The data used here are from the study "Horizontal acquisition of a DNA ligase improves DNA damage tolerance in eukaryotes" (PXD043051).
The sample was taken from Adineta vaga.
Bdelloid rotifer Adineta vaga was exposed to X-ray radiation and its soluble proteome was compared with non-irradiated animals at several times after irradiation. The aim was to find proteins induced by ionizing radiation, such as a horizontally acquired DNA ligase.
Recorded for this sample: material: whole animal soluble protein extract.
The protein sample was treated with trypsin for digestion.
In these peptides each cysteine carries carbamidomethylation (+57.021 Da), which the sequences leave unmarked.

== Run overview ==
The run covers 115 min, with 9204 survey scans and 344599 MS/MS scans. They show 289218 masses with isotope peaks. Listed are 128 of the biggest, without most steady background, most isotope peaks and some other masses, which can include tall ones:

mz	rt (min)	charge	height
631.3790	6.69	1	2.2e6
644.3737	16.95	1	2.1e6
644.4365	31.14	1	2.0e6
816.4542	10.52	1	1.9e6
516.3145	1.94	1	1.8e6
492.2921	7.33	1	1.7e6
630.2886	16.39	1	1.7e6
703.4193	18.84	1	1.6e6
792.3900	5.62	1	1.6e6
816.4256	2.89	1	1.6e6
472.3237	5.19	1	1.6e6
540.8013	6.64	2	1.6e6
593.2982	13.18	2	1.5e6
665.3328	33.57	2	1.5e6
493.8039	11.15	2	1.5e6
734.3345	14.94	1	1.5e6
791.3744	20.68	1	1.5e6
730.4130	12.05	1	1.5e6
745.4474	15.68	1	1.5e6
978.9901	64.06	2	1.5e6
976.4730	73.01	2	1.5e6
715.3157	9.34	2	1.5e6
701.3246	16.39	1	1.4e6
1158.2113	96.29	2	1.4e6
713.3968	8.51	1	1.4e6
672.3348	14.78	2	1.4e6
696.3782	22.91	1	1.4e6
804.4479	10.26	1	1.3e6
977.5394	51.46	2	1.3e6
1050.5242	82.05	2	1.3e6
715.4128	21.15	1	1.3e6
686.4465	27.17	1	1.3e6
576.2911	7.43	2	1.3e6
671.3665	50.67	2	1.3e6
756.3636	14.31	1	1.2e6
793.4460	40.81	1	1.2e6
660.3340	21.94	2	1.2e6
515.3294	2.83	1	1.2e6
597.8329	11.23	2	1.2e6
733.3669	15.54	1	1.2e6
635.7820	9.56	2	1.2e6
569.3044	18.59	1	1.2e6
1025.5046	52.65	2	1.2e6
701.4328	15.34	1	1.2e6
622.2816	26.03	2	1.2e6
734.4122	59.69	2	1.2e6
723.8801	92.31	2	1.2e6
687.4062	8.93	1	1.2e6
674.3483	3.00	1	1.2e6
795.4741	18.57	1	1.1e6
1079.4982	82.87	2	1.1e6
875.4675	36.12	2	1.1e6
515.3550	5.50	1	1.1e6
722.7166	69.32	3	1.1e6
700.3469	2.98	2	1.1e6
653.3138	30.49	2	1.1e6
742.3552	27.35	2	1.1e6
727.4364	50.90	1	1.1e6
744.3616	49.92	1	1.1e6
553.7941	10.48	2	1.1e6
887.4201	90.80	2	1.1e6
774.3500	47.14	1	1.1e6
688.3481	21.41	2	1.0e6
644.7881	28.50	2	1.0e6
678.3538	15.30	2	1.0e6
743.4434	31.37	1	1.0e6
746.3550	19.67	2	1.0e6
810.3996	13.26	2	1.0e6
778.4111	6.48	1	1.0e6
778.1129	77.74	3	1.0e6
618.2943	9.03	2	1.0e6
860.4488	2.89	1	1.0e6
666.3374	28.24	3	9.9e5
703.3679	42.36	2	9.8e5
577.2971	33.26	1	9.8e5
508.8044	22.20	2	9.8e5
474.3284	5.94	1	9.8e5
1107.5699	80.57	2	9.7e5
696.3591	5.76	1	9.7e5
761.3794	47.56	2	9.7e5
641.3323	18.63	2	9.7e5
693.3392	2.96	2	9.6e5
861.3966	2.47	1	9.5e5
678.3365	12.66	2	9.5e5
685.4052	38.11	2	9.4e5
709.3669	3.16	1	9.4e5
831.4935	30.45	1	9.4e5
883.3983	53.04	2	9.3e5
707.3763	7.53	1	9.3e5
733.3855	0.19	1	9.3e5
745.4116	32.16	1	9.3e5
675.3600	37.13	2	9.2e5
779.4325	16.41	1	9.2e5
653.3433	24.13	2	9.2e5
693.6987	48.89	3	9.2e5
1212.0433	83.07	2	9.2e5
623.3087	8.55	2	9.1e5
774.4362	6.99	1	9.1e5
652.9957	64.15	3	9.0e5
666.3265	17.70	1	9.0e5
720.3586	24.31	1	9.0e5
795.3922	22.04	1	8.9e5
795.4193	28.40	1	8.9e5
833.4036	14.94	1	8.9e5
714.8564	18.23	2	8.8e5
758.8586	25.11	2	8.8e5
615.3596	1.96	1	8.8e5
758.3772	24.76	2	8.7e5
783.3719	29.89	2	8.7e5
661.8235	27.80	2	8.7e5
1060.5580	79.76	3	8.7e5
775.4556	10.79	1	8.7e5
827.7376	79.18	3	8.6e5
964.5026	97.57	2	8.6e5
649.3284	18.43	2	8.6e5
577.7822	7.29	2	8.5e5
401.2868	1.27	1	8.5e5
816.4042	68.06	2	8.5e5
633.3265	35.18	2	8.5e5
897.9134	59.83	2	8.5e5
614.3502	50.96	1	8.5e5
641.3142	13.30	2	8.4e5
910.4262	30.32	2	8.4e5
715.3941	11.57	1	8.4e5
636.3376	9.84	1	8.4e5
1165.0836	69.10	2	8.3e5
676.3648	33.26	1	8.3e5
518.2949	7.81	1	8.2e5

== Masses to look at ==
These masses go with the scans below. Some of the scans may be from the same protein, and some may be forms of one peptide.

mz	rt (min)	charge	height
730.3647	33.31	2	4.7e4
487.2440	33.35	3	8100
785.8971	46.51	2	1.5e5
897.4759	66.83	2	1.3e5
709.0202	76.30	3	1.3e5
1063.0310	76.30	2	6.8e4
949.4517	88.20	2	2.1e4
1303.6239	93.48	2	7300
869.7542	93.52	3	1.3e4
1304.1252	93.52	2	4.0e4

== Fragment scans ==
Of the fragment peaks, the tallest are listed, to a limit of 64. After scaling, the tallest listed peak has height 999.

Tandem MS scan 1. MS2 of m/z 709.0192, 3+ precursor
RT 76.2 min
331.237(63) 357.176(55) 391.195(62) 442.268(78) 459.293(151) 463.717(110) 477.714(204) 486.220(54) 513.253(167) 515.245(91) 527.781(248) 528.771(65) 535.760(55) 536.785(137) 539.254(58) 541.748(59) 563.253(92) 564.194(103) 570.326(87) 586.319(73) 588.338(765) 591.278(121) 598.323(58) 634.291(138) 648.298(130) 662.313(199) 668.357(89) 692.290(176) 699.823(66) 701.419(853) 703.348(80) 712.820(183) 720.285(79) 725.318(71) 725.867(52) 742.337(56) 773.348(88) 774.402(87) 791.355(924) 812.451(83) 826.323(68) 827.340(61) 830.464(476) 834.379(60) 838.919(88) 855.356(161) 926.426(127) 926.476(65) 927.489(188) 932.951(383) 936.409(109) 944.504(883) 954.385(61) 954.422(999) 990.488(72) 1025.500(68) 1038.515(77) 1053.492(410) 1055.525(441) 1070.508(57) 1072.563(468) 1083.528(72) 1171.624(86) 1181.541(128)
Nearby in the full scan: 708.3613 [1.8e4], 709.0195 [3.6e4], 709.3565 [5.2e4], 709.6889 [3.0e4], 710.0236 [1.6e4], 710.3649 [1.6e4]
Assigned peaks: 331.237 y3 +LAK, 459.293 y4 +Q, 588.338 y5 +E, 701.419 y6 +I, 830.464 y7 +E, 944.504 y8 +N, 1072.563 y9 +Q, 536.785 y9²⁺, 1171.624 y10 +V, 586.319 y10²⁺, 515.245 b5, 662.313 b6 +F, 791.355 b7 +E, 954.422 b8 +Y, 477.714 b8²⁺, 1053.492 b9 +V, 1181.541 b10 +Q, 591.278 b10²⁺, 648.298 b11²⁺ +N, 712.820 b12²⁺ +E, 442.268 y4-NH3, 570.326 y5-H2O, 812.451 y7-H2O, 527.781 y9-H2O²⁺, 773.348 b7-H2O, 936.409 b8-H2O, 926.426 a8, 1025.500 a9, 703.348 precursor-NH3³⁺, 357.176 int. NEI, 391.195 int. YVQ, 486.220 int. NEIE, 539.254 int. FEYV
Candidate: VKDGN(+0.98)FEYVQNEIEQLAK, high

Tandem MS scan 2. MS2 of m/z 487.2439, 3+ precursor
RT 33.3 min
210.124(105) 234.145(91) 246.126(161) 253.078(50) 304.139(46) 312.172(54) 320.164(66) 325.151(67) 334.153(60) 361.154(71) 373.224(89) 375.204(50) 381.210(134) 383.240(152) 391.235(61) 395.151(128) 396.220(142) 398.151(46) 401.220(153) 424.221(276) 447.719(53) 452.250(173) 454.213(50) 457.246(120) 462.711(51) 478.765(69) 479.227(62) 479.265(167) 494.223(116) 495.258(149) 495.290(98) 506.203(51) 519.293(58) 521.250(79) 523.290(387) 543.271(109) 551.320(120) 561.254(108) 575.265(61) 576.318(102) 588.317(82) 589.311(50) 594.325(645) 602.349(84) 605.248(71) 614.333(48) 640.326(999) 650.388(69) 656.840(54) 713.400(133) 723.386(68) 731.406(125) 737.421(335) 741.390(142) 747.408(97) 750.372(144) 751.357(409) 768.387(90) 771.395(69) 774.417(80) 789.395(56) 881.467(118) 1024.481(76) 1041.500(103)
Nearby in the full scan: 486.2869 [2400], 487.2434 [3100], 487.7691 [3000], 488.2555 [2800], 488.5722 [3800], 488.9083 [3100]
Assigned peaks: 383.240 y3 +HVK, 543.271 y4 +C, 640.326 y5 +P, 768.387 y6 +Q, 881.467 y7 +I, 1041.500 y8 +C, 521.250 y8²⁺, 656.840 y11²⁺ +ATV, 320.164 b3 +FAT, 751.357 y6-NH3, 1024.481 y8-NH3, 401.220 b4-H2O, 561.254 b5-H2O, 361.154 int. TVC, 395.151 int. PCH, 494.223 int. PCHV
Candidate: FATVCIQPCHVK, very high

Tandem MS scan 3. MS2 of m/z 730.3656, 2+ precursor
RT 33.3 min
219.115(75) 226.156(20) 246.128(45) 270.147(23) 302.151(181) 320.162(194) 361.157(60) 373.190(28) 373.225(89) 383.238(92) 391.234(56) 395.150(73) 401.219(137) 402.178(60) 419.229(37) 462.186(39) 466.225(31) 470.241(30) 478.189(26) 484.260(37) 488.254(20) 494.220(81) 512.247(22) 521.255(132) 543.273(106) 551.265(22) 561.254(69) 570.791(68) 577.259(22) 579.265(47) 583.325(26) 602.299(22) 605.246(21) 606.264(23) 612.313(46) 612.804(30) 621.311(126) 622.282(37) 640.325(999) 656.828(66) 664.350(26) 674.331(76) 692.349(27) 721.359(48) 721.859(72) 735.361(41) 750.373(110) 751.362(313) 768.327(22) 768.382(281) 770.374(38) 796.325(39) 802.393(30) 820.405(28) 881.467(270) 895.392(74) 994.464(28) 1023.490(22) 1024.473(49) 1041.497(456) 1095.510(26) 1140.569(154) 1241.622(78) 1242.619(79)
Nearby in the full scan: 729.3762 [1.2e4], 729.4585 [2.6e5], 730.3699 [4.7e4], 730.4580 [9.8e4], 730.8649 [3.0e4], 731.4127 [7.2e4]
Same neutral mass as scan 2, in a different charge state and at about the same time. Recurring here: scan 2's y3, y4, y5, y6, y7, y8, y8²⁺ and y11²⁺.
Assigned peaks: 383.238 y3 +HVK, 543.273 y4 +C, 640.325 y5 +P, 768.382 y6 +Q, 881.467 y7 +I, 1041.497 y8 +C, 521.255 y8²⁺, 1140.569 y9 +V, 570.791 y9²⁺, 1241.622 y10 +T, 621.311 y10²⁺, 656.828 y11²⁺ +A, 219.115 b2 +FA, 320.162 b3 +T, 419.229 b4 +V, 579.265 b5 +C, 692.349 b6 +I, 820.405 b7 +Q, 751.362 y6-NH3, 1024.473 y8-NH3, 612.313 y10-H2O²⁺, 612.804 y10-NH3²⁺, 302.151 b3-H2O, 401.219 b4-H2O, 561.254 b5-H2O, 674.331 b6-H2O, 802.393 b7-H2O, 391.234 a4, 551.265 a5, 664.350 a6, 721.359 precursor-H2O²⁺, 721.859 precursor-NH3²⁺, 361.157 int. TVC, 373.190 int. VCI, 395.150 int. PCH, 494.220 int. PCHV, 1242.619 y10 iso1
Candidate: FATVCIQPCHVK, very high

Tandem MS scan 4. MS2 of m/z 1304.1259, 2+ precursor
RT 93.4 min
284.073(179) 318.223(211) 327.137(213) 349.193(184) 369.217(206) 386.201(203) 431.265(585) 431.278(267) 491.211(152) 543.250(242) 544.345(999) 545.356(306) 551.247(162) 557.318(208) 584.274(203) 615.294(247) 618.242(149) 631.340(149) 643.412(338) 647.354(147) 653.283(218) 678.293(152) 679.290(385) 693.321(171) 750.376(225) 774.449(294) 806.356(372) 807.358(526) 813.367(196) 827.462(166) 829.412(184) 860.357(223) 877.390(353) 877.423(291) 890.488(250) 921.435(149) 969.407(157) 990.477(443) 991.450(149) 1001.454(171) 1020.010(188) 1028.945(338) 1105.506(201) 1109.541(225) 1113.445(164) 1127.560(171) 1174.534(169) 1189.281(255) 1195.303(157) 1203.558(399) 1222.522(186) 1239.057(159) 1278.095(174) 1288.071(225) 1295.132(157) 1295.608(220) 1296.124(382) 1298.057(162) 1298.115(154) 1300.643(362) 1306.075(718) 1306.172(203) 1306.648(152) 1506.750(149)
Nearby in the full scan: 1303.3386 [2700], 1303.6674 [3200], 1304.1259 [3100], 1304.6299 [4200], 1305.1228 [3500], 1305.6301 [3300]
Assigned peaks: 431.265 y4, 544.345 y5 +I, 643.412 y6 +V, 774.449 y7 +M, 1109.541 y20²⁺, 678.293 b5, 806.356 b6 +Q, 877.390 b7 +A, 990.477 b8 +L, 1105.506 b9 +N(+0.98), 1239.057 y22-NH3²⁺, 860.357 b7-NH3, 1295.132 precursor-H2O²⁺, 1295.608 precursor-NH3²⁺
Candidate: LFECQQALN(+0.98)DGAQEIDMVINIGK, moderate or LFECQQALNDGAQ(+0.98)EIDMVINIGK, very low
The doubt is over which residue is modified.

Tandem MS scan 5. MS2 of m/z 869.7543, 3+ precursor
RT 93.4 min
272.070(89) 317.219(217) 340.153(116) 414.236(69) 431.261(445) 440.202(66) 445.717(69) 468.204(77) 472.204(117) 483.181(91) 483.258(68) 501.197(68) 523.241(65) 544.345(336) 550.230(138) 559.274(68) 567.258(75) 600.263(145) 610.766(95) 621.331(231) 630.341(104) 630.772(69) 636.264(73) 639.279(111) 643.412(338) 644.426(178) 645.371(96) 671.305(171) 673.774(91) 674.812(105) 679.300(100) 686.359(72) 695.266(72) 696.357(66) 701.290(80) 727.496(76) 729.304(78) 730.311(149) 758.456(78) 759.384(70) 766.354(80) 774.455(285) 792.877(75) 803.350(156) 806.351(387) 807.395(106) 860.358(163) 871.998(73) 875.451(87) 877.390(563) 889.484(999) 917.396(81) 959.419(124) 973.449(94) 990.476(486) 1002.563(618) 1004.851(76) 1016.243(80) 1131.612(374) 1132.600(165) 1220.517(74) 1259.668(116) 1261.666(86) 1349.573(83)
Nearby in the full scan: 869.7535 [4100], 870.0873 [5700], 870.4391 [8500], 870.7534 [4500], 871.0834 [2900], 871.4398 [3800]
Assigned peaks: 317.219 y3 +IGK, 431.261 y4 +N, 544.345 y5 +I, 643.412 y6 +V, 774.455 y7 +M, 889.484 y8 +D, 1002.563 y9 +I, 1131.612 y10 +E, 1259.668 y11 +Q, 630.341 y11²⁺, 550.230 b4, 806.351 b6 +QQ, 877.390 b7 +A, 990.476 b8 +L, 1220.517 b10 +N(+0.98)D, 414.236 y4-NH3, 621.331 y11-H2O²⁺, 860.358 b7-NH3, 973.449 b8-NH3
Candidate: LFECQQALN(+0.98)DGAQEIDMVINIGK, high

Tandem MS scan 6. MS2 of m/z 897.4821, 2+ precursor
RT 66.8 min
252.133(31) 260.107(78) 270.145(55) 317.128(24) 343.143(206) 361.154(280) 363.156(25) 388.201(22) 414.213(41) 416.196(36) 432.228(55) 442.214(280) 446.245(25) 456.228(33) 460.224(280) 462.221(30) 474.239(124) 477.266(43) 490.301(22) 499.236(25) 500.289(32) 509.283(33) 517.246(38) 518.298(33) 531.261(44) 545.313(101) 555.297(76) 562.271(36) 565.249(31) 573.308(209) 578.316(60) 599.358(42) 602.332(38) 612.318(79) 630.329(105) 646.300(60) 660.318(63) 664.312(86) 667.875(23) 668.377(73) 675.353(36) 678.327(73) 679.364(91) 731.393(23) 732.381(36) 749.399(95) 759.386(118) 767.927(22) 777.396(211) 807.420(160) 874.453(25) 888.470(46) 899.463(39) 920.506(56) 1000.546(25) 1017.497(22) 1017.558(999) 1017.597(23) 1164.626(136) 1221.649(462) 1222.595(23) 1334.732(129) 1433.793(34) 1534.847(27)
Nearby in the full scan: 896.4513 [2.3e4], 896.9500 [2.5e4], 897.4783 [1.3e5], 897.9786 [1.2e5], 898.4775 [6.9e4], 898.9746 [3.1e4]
Assigned peaks: 477.266 y4, 578.316 y5 +T, 679.364 y6 +T, 807.420 y8 +GA, 920.506 y9 +L, 1017.558 y10 +P, 509.283 y10²⁺, 1164.626 y11 +F, 1221.649 y12 +G, 1334.732 y13 +I, 667.875 y13²⁺, 1433.793 y14 +V, 1534.847 y15 +T, 767.927 y15²⁺, 260.107 b2 +VC, 361.154 b3 +T, 460.224 b4 +V, 573.308 b5 +I, 630.329 b6 +G, 777.396 b7 +F, 874.453 b8 +P, 343.143 b3-H2O, 442.214 b4-H2O, 555.297 b5-H2O, 612.318 b6-H2O, 759.386 b7-H2O, 432.228 a4, 545.313 a5, 602.332 a6, 749.399 a7, 888.470 precursor-H2O²⁺, 474.239 int. CTVI
Candidate: VCTVIGFPLGATTTQTK, very high

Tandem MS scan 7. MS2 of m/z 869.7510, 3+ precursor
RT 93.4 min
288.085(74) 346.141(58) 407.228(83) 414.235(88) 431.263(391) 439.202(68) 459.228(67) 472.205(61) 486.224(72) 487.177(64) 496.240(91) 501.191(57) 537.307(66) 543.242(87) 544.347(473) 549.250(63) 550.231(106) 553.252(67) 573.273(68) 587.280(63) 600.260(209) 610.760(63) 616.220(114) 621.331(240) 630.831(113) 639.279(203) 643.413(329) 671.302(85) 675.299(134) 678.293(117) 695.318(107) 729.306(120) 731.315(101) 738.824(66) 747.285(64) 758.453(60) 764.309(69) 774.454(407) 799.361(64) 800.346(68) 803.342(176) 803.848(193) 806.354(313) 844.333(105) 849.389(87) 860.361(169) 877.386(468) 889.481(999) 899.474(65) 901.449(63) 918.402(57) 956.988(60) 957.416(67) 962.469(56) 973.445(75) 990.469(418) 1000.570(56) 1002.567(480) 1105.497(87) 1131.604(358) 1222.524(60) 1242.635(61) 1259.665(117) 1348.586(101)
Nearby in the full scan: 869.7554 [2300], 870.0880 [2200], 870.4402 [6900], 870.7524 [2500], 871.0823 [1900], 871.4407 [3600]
The same precursor as scan 5 and at about the same time. Shared peaks include scan 5's y4, y5, y6, y7, y8, y9, y10 and y11.
Assigned peaks: 431.263 y4, 544.347 y5 +I, 643.413 y6 +V, 774.454 y7 +M, 889.481 y8 +D, 1002.567 y9 +I, 1131.604 y10 +E, 1259.665 y11 +Q, 901.449 y17²⁺, 550.231 b4, 678.293 b5 +Q, 806.354 b6 +Q, 877.386 b7 +A, 990.469 b8 +L, 1105.497 b9 +N(+0.98), 1348.586 b12 +DGA, 414.235 y4-NH3, 1242.635 y11-NH3, 621.331 y11-H2O²⁺, 860.361 b7-NH3, 973.445 b8-NH3, 849.389 a7, 962.469 a8, 346.141 int. DMV, 459.228 int. IDMV
Candidate: LFECQQALN(+0.98)DGAQEIDMVINIGK, very high

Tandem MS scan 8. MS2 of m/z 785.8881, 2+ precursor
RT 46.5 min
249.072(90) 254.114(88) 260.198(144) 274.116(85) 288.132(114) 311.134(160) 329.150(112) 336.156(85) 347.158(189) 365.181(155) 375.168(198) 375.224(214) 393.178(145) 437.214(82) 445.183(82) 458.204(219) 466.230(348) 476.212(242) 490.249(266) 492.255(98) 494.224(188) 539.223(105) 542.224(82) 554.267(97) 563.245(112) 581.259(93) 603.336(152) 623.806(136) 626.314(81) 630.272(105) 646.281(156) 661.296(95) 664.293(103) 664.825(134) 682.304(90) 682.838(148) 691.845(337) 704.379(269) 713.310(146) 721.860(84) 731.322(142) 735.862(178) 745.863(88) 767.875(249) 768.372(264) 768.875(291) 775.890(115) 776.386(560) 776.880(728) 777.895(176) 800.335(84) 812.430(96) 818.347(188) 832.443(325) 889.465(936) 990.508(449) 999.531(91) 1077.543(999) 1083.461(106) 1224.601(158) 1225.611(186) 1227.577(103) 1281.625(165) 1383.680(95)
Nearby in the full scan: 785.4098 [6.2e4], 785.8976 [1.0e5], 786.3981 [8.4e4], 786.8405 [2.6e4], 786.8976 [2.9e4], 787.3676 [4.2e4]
Assigned peaks: 260.198 y2 +IK, 375.224 y3 +D, 490.249 y4 +D, 603.336 y5 +L, 704.379 y6 +T, 832.443 y8 +GA, 889.465 y9 +G, 990.508 y10 +T, 1077.543 y11 +S, 1224.601 y12 +F, 1281.625 y13 +G, 691.845 y14²⁺ +T, 347.158 b4, 494.224 b5 +F, 581.259 b6 +S, 682.304 b7 +T, 682.838 y14-H2O²⁺, 329.150 b4-H2O, 476.212 b5-H2O, 563.245 b6-H2O, 664.293 b7-H2O, 466.230 a5, 776.880 precursor-H2O²⁺, 336.156 int. FST, 393.178 int. STGF, 1225.611 y12 iso1
Candidate: TSTGFSTGGATLDDIK, very high

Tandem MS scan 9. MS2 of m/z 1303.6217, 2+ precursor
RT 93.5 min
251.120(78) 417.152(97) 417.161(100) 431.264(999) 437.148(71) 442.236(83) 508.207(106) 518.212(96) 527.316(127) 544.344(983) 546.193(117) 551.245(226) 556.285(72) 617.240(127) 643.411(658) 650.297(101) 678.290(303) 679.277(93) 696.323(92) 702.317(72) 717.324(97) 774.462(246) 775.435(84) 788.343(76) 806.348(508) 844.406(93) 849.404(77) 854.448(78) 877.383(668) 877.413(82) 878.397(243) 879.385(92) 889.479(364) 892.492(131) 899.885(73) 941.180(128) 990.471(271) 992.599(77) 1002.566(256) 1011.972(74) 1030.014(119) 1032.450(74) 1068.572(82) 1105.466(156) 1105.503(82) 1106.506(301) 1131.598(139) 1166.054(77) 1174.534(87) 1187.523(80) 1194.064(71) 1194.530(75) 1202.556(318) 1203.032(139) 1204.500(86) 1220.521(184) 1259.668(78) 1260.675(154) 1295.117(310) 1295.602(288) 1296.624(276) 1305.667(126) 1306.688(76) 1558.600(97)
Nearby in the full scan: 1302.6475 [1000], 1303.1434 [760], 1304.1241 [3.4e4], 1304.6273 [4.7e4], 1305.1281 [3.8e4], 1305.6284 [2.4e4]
Against scan 7, this peptide measures about 1.00 Da lighter. The peaks in common include scan 7's y4, y5, y6, y7, y8, y9, y10 and y11.
Assigned peaks: 431.264 y4, 544.344 y5 +I, 643.411 y6 +V, 774.462 y7 +M, 889.479 y8 +D, 1002.566 y9 +I, 1131.598 y10 +E, 1259.668 y11 +Q, 678.290 b5, 806.348 b6 +Q, 877.383 b7 +A, 990.471 b8 +L, 527.316 y5-NH3, 788.343 b6-H2O, 650.297 a5, 1295.117 precursor-NH3²⁺, 417.152 int. CQQ, 437.148 int. FEC, 546.193 int. ECQQ
Candidate: LFECQQALNDGAQEIDMVINIGK, high

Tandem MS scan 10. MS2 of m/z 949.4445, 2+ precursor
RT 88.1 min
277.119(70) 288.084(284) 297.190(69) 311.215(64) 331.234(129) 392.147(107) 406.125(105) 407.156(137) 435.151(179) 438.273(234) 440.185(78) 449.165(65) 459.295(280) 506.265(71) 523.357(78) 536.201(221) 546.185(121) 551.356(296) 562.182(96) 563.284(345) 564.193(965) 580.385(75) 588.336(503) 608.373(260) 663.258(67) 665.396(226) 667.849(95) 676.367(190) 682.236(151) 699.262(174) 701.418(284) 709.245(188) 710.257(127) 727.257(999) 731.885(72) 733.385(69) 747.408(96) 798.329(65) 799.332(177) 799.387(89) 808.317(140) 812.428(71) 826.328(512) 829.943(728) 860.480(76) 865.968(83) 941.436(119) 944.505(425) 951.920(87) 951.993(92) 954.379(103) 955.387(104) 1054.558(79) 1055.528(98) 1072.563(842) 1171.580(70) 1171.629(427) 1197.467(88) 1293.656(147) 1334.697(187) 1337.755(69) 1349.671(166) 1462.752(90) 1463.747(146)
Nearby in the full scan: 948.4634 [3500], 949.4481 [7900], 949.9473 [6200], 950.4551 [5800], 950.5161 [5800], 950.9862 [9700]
Compared with scan 1, the neutral mass is about 227.16 Da lighter. The peaks in common include that scan's y3, y4, y5, y6, y8, y9 and y10. Moved by the same mass: scan 1's b5 to 288.084 (b3 here), b6 to 435.151 (b4 here), b7 to 564.193 (b5 here), b8 to 727.257 (b6 here), b9 to 826.328 (b7 here).
Assigned peaks: 331.234 y3 +LAK, 459.295 y4 +Q, 588.336 y5 +E, 701.418 y6 +I, 944.505 y8 +NE, 1072.563 y9 +Q, 1171.629 y10 +V, 1334.697 y11 +Y, 667.849 y11²⁺, 1463.747 y12 +E, 288.084 b3 +DGN(+0.98), 435.151 b4 +F, 564.193 b5 +E, 727.257 b6 +Y, 826.328 b7 +V, 954.379 b8 +Q, 1197.467 b10 +NE, 1054.558 y9-H2O, 1055.528 y9-NH3, 546.185 b5-H2O, 709.245 b6-H2O, 808.317 b7-H2O, 407.156 a4, 536.201 a5, 699.262 a6, 798.329 a7, 277.119 int. FE, 392.147 int. N(+0.98)FE, 440.185 int. FEY, 449.165 int. GN(+0.98)FE, 955.387 b8 iso1
Candidate: DGN(+0.98)FEYVQNEIEQLAK, high

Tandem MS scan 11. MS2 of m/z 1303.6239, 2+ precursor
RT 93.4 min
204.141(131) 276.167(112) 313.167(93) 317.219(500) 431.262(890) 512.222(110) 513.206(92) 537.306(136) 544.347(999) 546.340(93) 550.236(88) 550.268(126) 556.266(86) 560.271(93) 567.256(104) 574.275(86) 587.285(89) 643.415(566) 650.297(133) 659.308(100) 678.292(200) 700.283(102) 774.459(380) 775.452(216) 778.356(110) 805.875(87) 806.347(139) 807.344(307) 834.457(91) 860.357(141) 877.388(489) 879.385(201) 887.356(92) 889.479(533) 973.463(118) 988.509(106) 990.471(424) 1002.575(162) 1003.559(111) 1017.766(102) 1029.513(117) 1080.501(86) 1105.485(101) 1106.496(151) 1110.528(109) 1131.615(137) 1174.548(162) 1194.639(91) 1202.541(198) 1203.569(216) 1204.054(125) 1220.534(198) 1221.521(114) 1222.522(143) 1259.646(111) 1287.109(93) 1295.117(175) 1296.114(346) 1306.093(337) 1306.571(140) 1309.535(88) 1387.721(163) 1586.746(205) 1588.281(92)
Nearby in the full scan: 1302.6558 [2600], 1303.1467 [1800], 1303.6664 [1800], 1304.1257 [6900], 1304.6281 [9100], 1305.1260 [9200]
The same precursor as scan 9 and at about the same time. The peaks in common include that scan's y4, y5, y6, y7, y8, y9, y10 and y11.
Assigned peaks: 317.219 y3 +IGK, 431.262 y4 +N, 544.347 y5 +I, 643.415 y6 +V, 774.459 y7 +M, 889.479 y8 +D, 1002.575 y9 +I, 1131.615 y10 +E, 1259.646 y11 +Q, 1387.721 y13 +GA, 550.236 b4, 678.292 b5 +Q, 806.347 b6 +Q, 877.388 b7 +A, 990.471 b8 +L, 860.357 b7-NH3, 973.463 b8-NH3, 650.297 a5, 778.356 a6, 1295.117 precursor-NH3²⁺
Candidate: LFECQQALNDGAQEIDMVINIGK, high

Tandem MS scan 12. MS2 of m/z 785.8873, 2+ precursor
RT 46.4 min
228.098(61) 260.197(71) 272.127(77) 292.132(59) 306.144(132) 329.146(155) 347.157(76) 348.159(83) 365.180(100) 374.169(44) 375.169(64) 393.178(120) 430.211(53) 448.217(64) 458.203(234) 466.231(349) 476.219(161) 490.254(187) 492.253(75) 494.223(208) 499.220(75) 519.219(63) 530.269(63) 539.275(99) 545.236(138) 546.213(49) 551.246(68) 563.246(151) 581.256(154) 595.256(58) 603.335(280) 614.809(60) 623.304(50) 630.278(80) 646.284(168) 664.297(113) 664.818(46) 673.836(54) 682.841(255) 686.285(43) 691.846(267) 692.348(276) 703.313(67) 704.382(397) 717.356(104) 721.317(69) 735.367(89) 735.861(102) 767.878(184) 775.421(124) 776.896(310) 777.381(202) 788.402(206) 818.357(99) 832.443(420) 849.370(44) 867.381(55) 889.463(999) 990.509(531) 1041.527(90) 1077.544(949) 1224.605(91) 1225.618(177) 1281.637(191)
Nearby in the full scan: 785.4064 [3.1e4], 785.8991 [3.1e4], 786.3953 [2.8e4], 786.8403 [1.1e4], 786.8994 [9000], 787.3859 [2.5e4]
Same precursor as scan 8 and at about the same time. Recurring here: scan 8's y6, y8, y9, y10, y11, y12, y13 and y14²⁺.
Assigned peaks: 260.197 y2 +IK, 490.254 y4 +DD, 603.335 y5 +L, 704.382 y6 +T, 775.421 y7 +A, 832.443 y8 +G, 889.463 y9 +G, 990.509 y10 +T, 1077.544 y11 +S, 539.275 y11²⁺, 1224.605 y12 +F, 1281.637 y13 +G, 691.846 y14²⁺ +T, 735.367 y15²⁺ +S, 347.157 b4, 494.223 b5 +F, 581.256 b6 +S, 867.381 b10, 530.269 y11-H2O²⁺, 682.841 y14-H2O²⁺, 272.127 b3-H2O, 329.146 b4-H2O, 476.219 b5-H2O, 563.246 b6-H2O, 664.297 b7-H2O, 721.317 b8-H2O, 849.370 b10-H2O, 466.231 a5, 306.144 int. TGF, 393.178 int. STGF, 692.348 y14²⁺ iso1
Candidate: TSTGFSTGGATLDDIK, very high

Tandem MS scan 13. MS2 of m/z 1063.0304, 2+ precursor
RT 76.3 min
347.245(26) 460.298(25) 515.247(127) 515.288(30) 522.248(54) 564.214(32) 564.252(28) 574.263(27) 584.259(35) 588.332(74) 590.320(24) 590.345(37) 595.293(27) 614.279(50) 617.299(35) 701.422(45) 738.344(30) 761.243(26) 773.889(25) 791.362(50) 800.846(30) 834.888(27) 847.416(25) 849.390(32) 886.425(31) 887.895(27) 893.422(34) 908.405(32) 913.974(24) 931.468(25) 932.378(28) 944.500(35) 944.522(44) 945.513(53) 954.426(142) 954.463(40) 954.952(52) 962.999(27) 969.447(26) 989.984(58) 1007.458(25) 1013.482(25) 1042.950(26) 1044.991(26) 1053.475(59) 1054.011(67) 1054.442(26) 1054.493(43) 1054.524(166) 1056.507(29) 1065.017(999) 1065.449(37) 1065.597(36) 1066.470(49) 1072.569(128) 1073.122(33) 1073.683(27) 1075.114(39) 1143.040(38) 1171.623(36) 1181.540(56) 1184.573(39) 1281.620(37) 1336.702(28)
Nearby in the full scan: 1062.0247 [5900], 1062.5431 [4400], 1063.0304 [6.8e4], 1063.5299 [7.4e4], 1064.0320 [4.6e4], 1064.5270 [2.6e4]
The same neutral mass as scan 1, in a different charge state and at about the same time. The peaks in common include scan 1's b8, b9, b10, y5, y6, y8, y9 and y10.
Assigned peaks: 588.332 y5, 701.422 y6 +I, 944.500 y8 +NE, 1072.569 y9 +Q, 1171.623 y10 +V, 1013.482 y17²⁺, 515.247 b5, 791.362 b7 +FE, 954.426 b8 +Y, 1053.475 b9 +V, 1181.540 b10 +Q, 954.463 b16²⁺, 989.984 b17²⁺ +A, 1054.011 precursor-H2O²⁺, 1054.524 precursor-NH3²⁺
Candidate: VKDGN(+0.98)FEYVQNEIEQLAK, high

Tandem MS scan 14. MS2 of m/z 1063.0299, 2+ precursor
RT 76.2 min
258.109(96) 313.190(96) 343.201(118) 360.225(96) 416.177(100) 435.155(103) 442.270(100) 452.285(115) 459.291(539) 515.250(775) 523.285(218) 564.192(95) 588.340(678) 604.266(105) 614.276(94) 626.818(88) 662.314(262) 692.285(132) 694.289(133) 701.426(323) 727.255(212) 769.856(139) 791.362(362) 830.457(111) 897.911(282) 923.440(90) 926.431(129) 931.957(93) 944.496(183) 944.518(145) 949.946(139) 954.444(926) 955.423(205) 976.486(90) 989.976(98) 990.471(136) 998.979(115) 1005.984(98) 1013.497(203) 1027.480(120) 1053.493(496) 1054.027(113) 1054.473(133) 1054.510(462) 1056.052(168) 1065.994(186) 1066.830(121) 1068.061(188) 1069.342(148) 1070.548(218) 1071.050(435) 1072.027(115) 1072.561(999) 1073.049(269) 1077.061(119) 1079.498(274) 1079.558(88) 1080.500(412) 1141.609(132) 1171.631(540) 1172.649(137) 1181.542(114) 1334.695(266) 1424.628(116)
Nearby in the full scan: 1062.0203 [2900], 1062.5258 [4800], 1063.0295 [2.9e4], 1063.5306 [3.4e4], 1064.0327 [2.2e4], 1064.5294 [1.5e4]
The same precursor as scan 13 and at about the same time. The peaks in common include that scan's b16²⁺, b17²⁺, y5, y6, y8, y9, y10 and y17²⁺.
Assigned peaks: 459.291 y4, 588.340 y5 +E, 701.426 y6 +I, 830.457 y7 +E, 944.496 y8 +N, 1072.561 y9 +Q, 1171.631 y10 +V, 1334.695 y11 +Y, 1013.497 y17²⁺, 343.201 b3 +VKD, 515.250 b5 +GN(+0.98), 662.314 b6 +F, 791.362 b7 +E, 1053.493 b9 +YV, 1181.542 b10 +Q, 1424.628 b12 +NE, 897.911 b15²⁺ +IEQ, 954.444 b16²⁺ +L, 989.976 b17²⁺ +A, 442.270 y4-NH3, 1054.027 precursor-H2O²⁺, 1054.510 precursor-NH3²⁺, 258.109 int. EQ, 313.190 int. QLA, 416.177 int. KDGN(+0.98), 990.471 b17²⁺ iso1
Candidate: VKDGN(+0.98)FEYVQNEIEQLAK, very high

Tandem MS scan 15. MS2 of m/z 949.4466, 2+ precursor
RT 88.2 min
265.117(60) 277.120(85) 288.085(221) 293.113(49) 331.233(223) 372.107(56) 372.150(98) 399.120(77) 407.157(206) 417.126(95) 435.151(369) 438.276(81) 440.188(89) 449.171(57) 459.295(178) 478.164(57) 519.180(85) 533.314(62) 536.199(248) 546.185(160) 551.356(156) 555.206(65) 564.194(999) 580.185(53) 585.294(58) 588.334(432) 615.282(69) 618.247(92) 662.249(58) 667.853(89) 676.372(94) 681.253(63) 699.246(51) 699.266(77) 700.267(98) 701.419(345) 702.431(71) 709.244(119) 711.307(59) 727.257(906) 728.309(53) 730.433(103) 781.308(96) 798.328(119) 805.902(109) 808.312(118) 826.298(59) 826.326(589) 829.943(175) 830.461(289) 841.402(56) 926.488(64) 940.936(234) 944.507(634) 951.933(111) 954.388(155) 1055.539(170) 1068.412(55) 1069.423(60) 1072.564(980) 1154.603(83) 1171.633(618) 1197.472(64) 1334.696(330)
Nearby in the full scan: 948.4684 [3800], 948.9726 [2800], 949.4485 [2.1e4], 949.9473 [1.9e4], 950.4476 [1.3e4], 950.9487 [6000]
Same precursor as scan 10 and at about the same time. Recurring here: that scan's y4, y5, y6, y8, y9, y10, y11 and y11²⁺.
Assigned peaks: 331.233 y3 +LAK, 459.295 y4 +Q, 588.334 y5 +E, 701.419 y6 +I, 830.461 y7 +E, 944.507 y8 +N, 1072.564 y9 +Q, 1171.633 y10 +V, 1334.696 y11 +Y, 667.853 y11²⁺, 805.902 y13²⁺ +FE, 288.085 b3 +DGN(+0.98), 435.151 b4 +F, 564.194 b5 +E, 727.257 b6 +Y, 826.326 b7 +V, 954.388 b8 +Q, 1197.472 b10 +NE, 926.488 y8-H2O, 1055.539 y9-NH3, 1154.603 y10-NH3, 546.185 b5-H2O, 709.244 b6-H2O, 808.312 b7-H2O, 407.157 a4, 536.199 a5, 699.266 a6, 798.328 a7, 940.936 precursor-NH3²⁺, 265.117 int. EY-CO, 277.120 int. FE, 293.113 int. EY, 372.150 int. QNE, 555.206 int. N(+0.98)FEY
Candidate: DGN(+0.98)FEYVQNEIEQLAK, high

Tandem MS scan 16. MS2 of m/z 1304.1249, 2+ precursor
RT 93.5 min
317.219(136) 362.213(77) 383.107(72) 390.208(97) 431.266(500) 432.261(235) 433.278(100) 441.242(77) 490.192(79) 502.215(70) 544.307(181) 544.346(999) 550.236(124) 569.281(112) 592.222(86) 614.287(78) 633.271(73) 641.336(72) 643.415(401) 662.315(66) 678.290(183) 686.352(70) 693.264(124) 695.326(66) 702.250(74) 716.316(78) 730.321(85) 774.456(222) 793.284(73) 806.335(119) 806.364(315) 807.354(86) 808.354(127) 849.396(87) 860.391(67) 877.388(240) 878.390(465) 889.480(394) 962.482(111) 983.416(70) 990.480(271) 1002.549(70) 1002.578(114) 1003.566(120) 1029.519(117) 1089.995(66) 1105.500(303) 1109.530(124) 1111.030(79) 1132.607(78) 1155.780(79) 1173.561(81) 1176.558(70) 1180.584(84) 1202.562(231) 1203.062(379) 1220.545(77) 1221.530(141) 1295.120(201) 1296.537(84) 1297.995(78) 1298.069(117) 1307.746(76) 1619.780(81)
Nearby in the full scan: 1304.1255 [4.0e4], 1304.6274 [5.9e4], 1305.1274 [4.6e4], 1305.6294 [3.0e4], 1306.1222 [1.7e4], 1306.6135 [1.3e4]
The same neutral mass as scan 7, in a different charge state and at about the same time. Shared peaks include scan 7's b8, b9, y4, y5, y6, y7, y8 and y9.
Assigned peaks: 317.219 y3 +IGK, 431.266 y4 +N, 544.346 y5 +I, 643.415 y6 +V, 774.456 y7 +M, 889.480 y8 +D, 1002.578 y9 +I, 1029.519 y19²⁺, 1109.530 y20²⁺ +C, 390.208 b3 +LFE, 550.236 b4 +C, 678.290 b5 +Q, 806.364 b6 +Q, 877.388 b7 +A, 990.480 b8 +L, 1105.500 b9 +N(+0.98), 1220.545 b10 +D, 362.213 a3, 849.396 a7, 962.482 a8, 1295.120 precursor-H2O²⁺
Candidate: LFECQQALN(+0.98)DGAQEIDMVINIGK, high

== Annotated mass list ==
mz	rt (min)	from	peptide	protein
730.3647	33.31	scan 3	FATVCIQPCHVK	deoxyribose-phosphate aldolase (A0A814T155)
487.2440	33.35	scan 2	FATVCIQPCHVK	deoxyribose-phosphate aldolase (A0A814T155)
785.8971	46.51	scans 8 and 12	TSTGFSTGGATLDDIK	deoxyribose-phosphate aldolase (A0A814T155)
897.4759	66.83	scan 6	VCTVIGFPLGATTTQTK	a variant or close relative of deoxyribose-phosphate aldolase (A0A814T155)
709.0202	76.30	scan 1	VKDGN(+0.98)FEYVQNEIEQLAK	deoxyribose-phosphate aldolase (A0A814T155)
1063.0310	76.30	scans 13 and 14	VKDGN(+0.98)FEYVQNEIEQLAK	deoxyribose-phosphate aldolase (A0A814T155)
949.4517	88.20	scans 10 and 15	DGN(+0.98)FEYVQNEIEQLAK	deoxyribose-phosphate aldolase (A0A814T155)
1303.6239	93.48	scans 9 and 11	LFECQQALNDGAQEIDMVINIGK	a variant or close relative of deoxyribose-phosphate aldolase (A0A814T155)
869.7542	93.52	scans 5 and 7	LFECQQALN(+0.98)DGAQEIDMVINIGK	a variant or close relative of deoxyribose-phosphate aldolase (A0A814T155)
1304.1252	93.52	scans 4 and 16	LFECQQALN(+0.98)DGAQEIDMVINIGK	a variant or close relative of deoxyribose-phosphate aldolase (A0A814T155)

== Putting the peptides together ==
- Scans 1, 2, 3, 4, 5, 6, 7, 8, 9, 10, 11, 12, 13, 14, 15 and 16: 6 peptides of deoxyribose-phosphate aldolase (EDS130_LOCUS9711, A0A814T155, Adineta ricciae) or of its close relatives.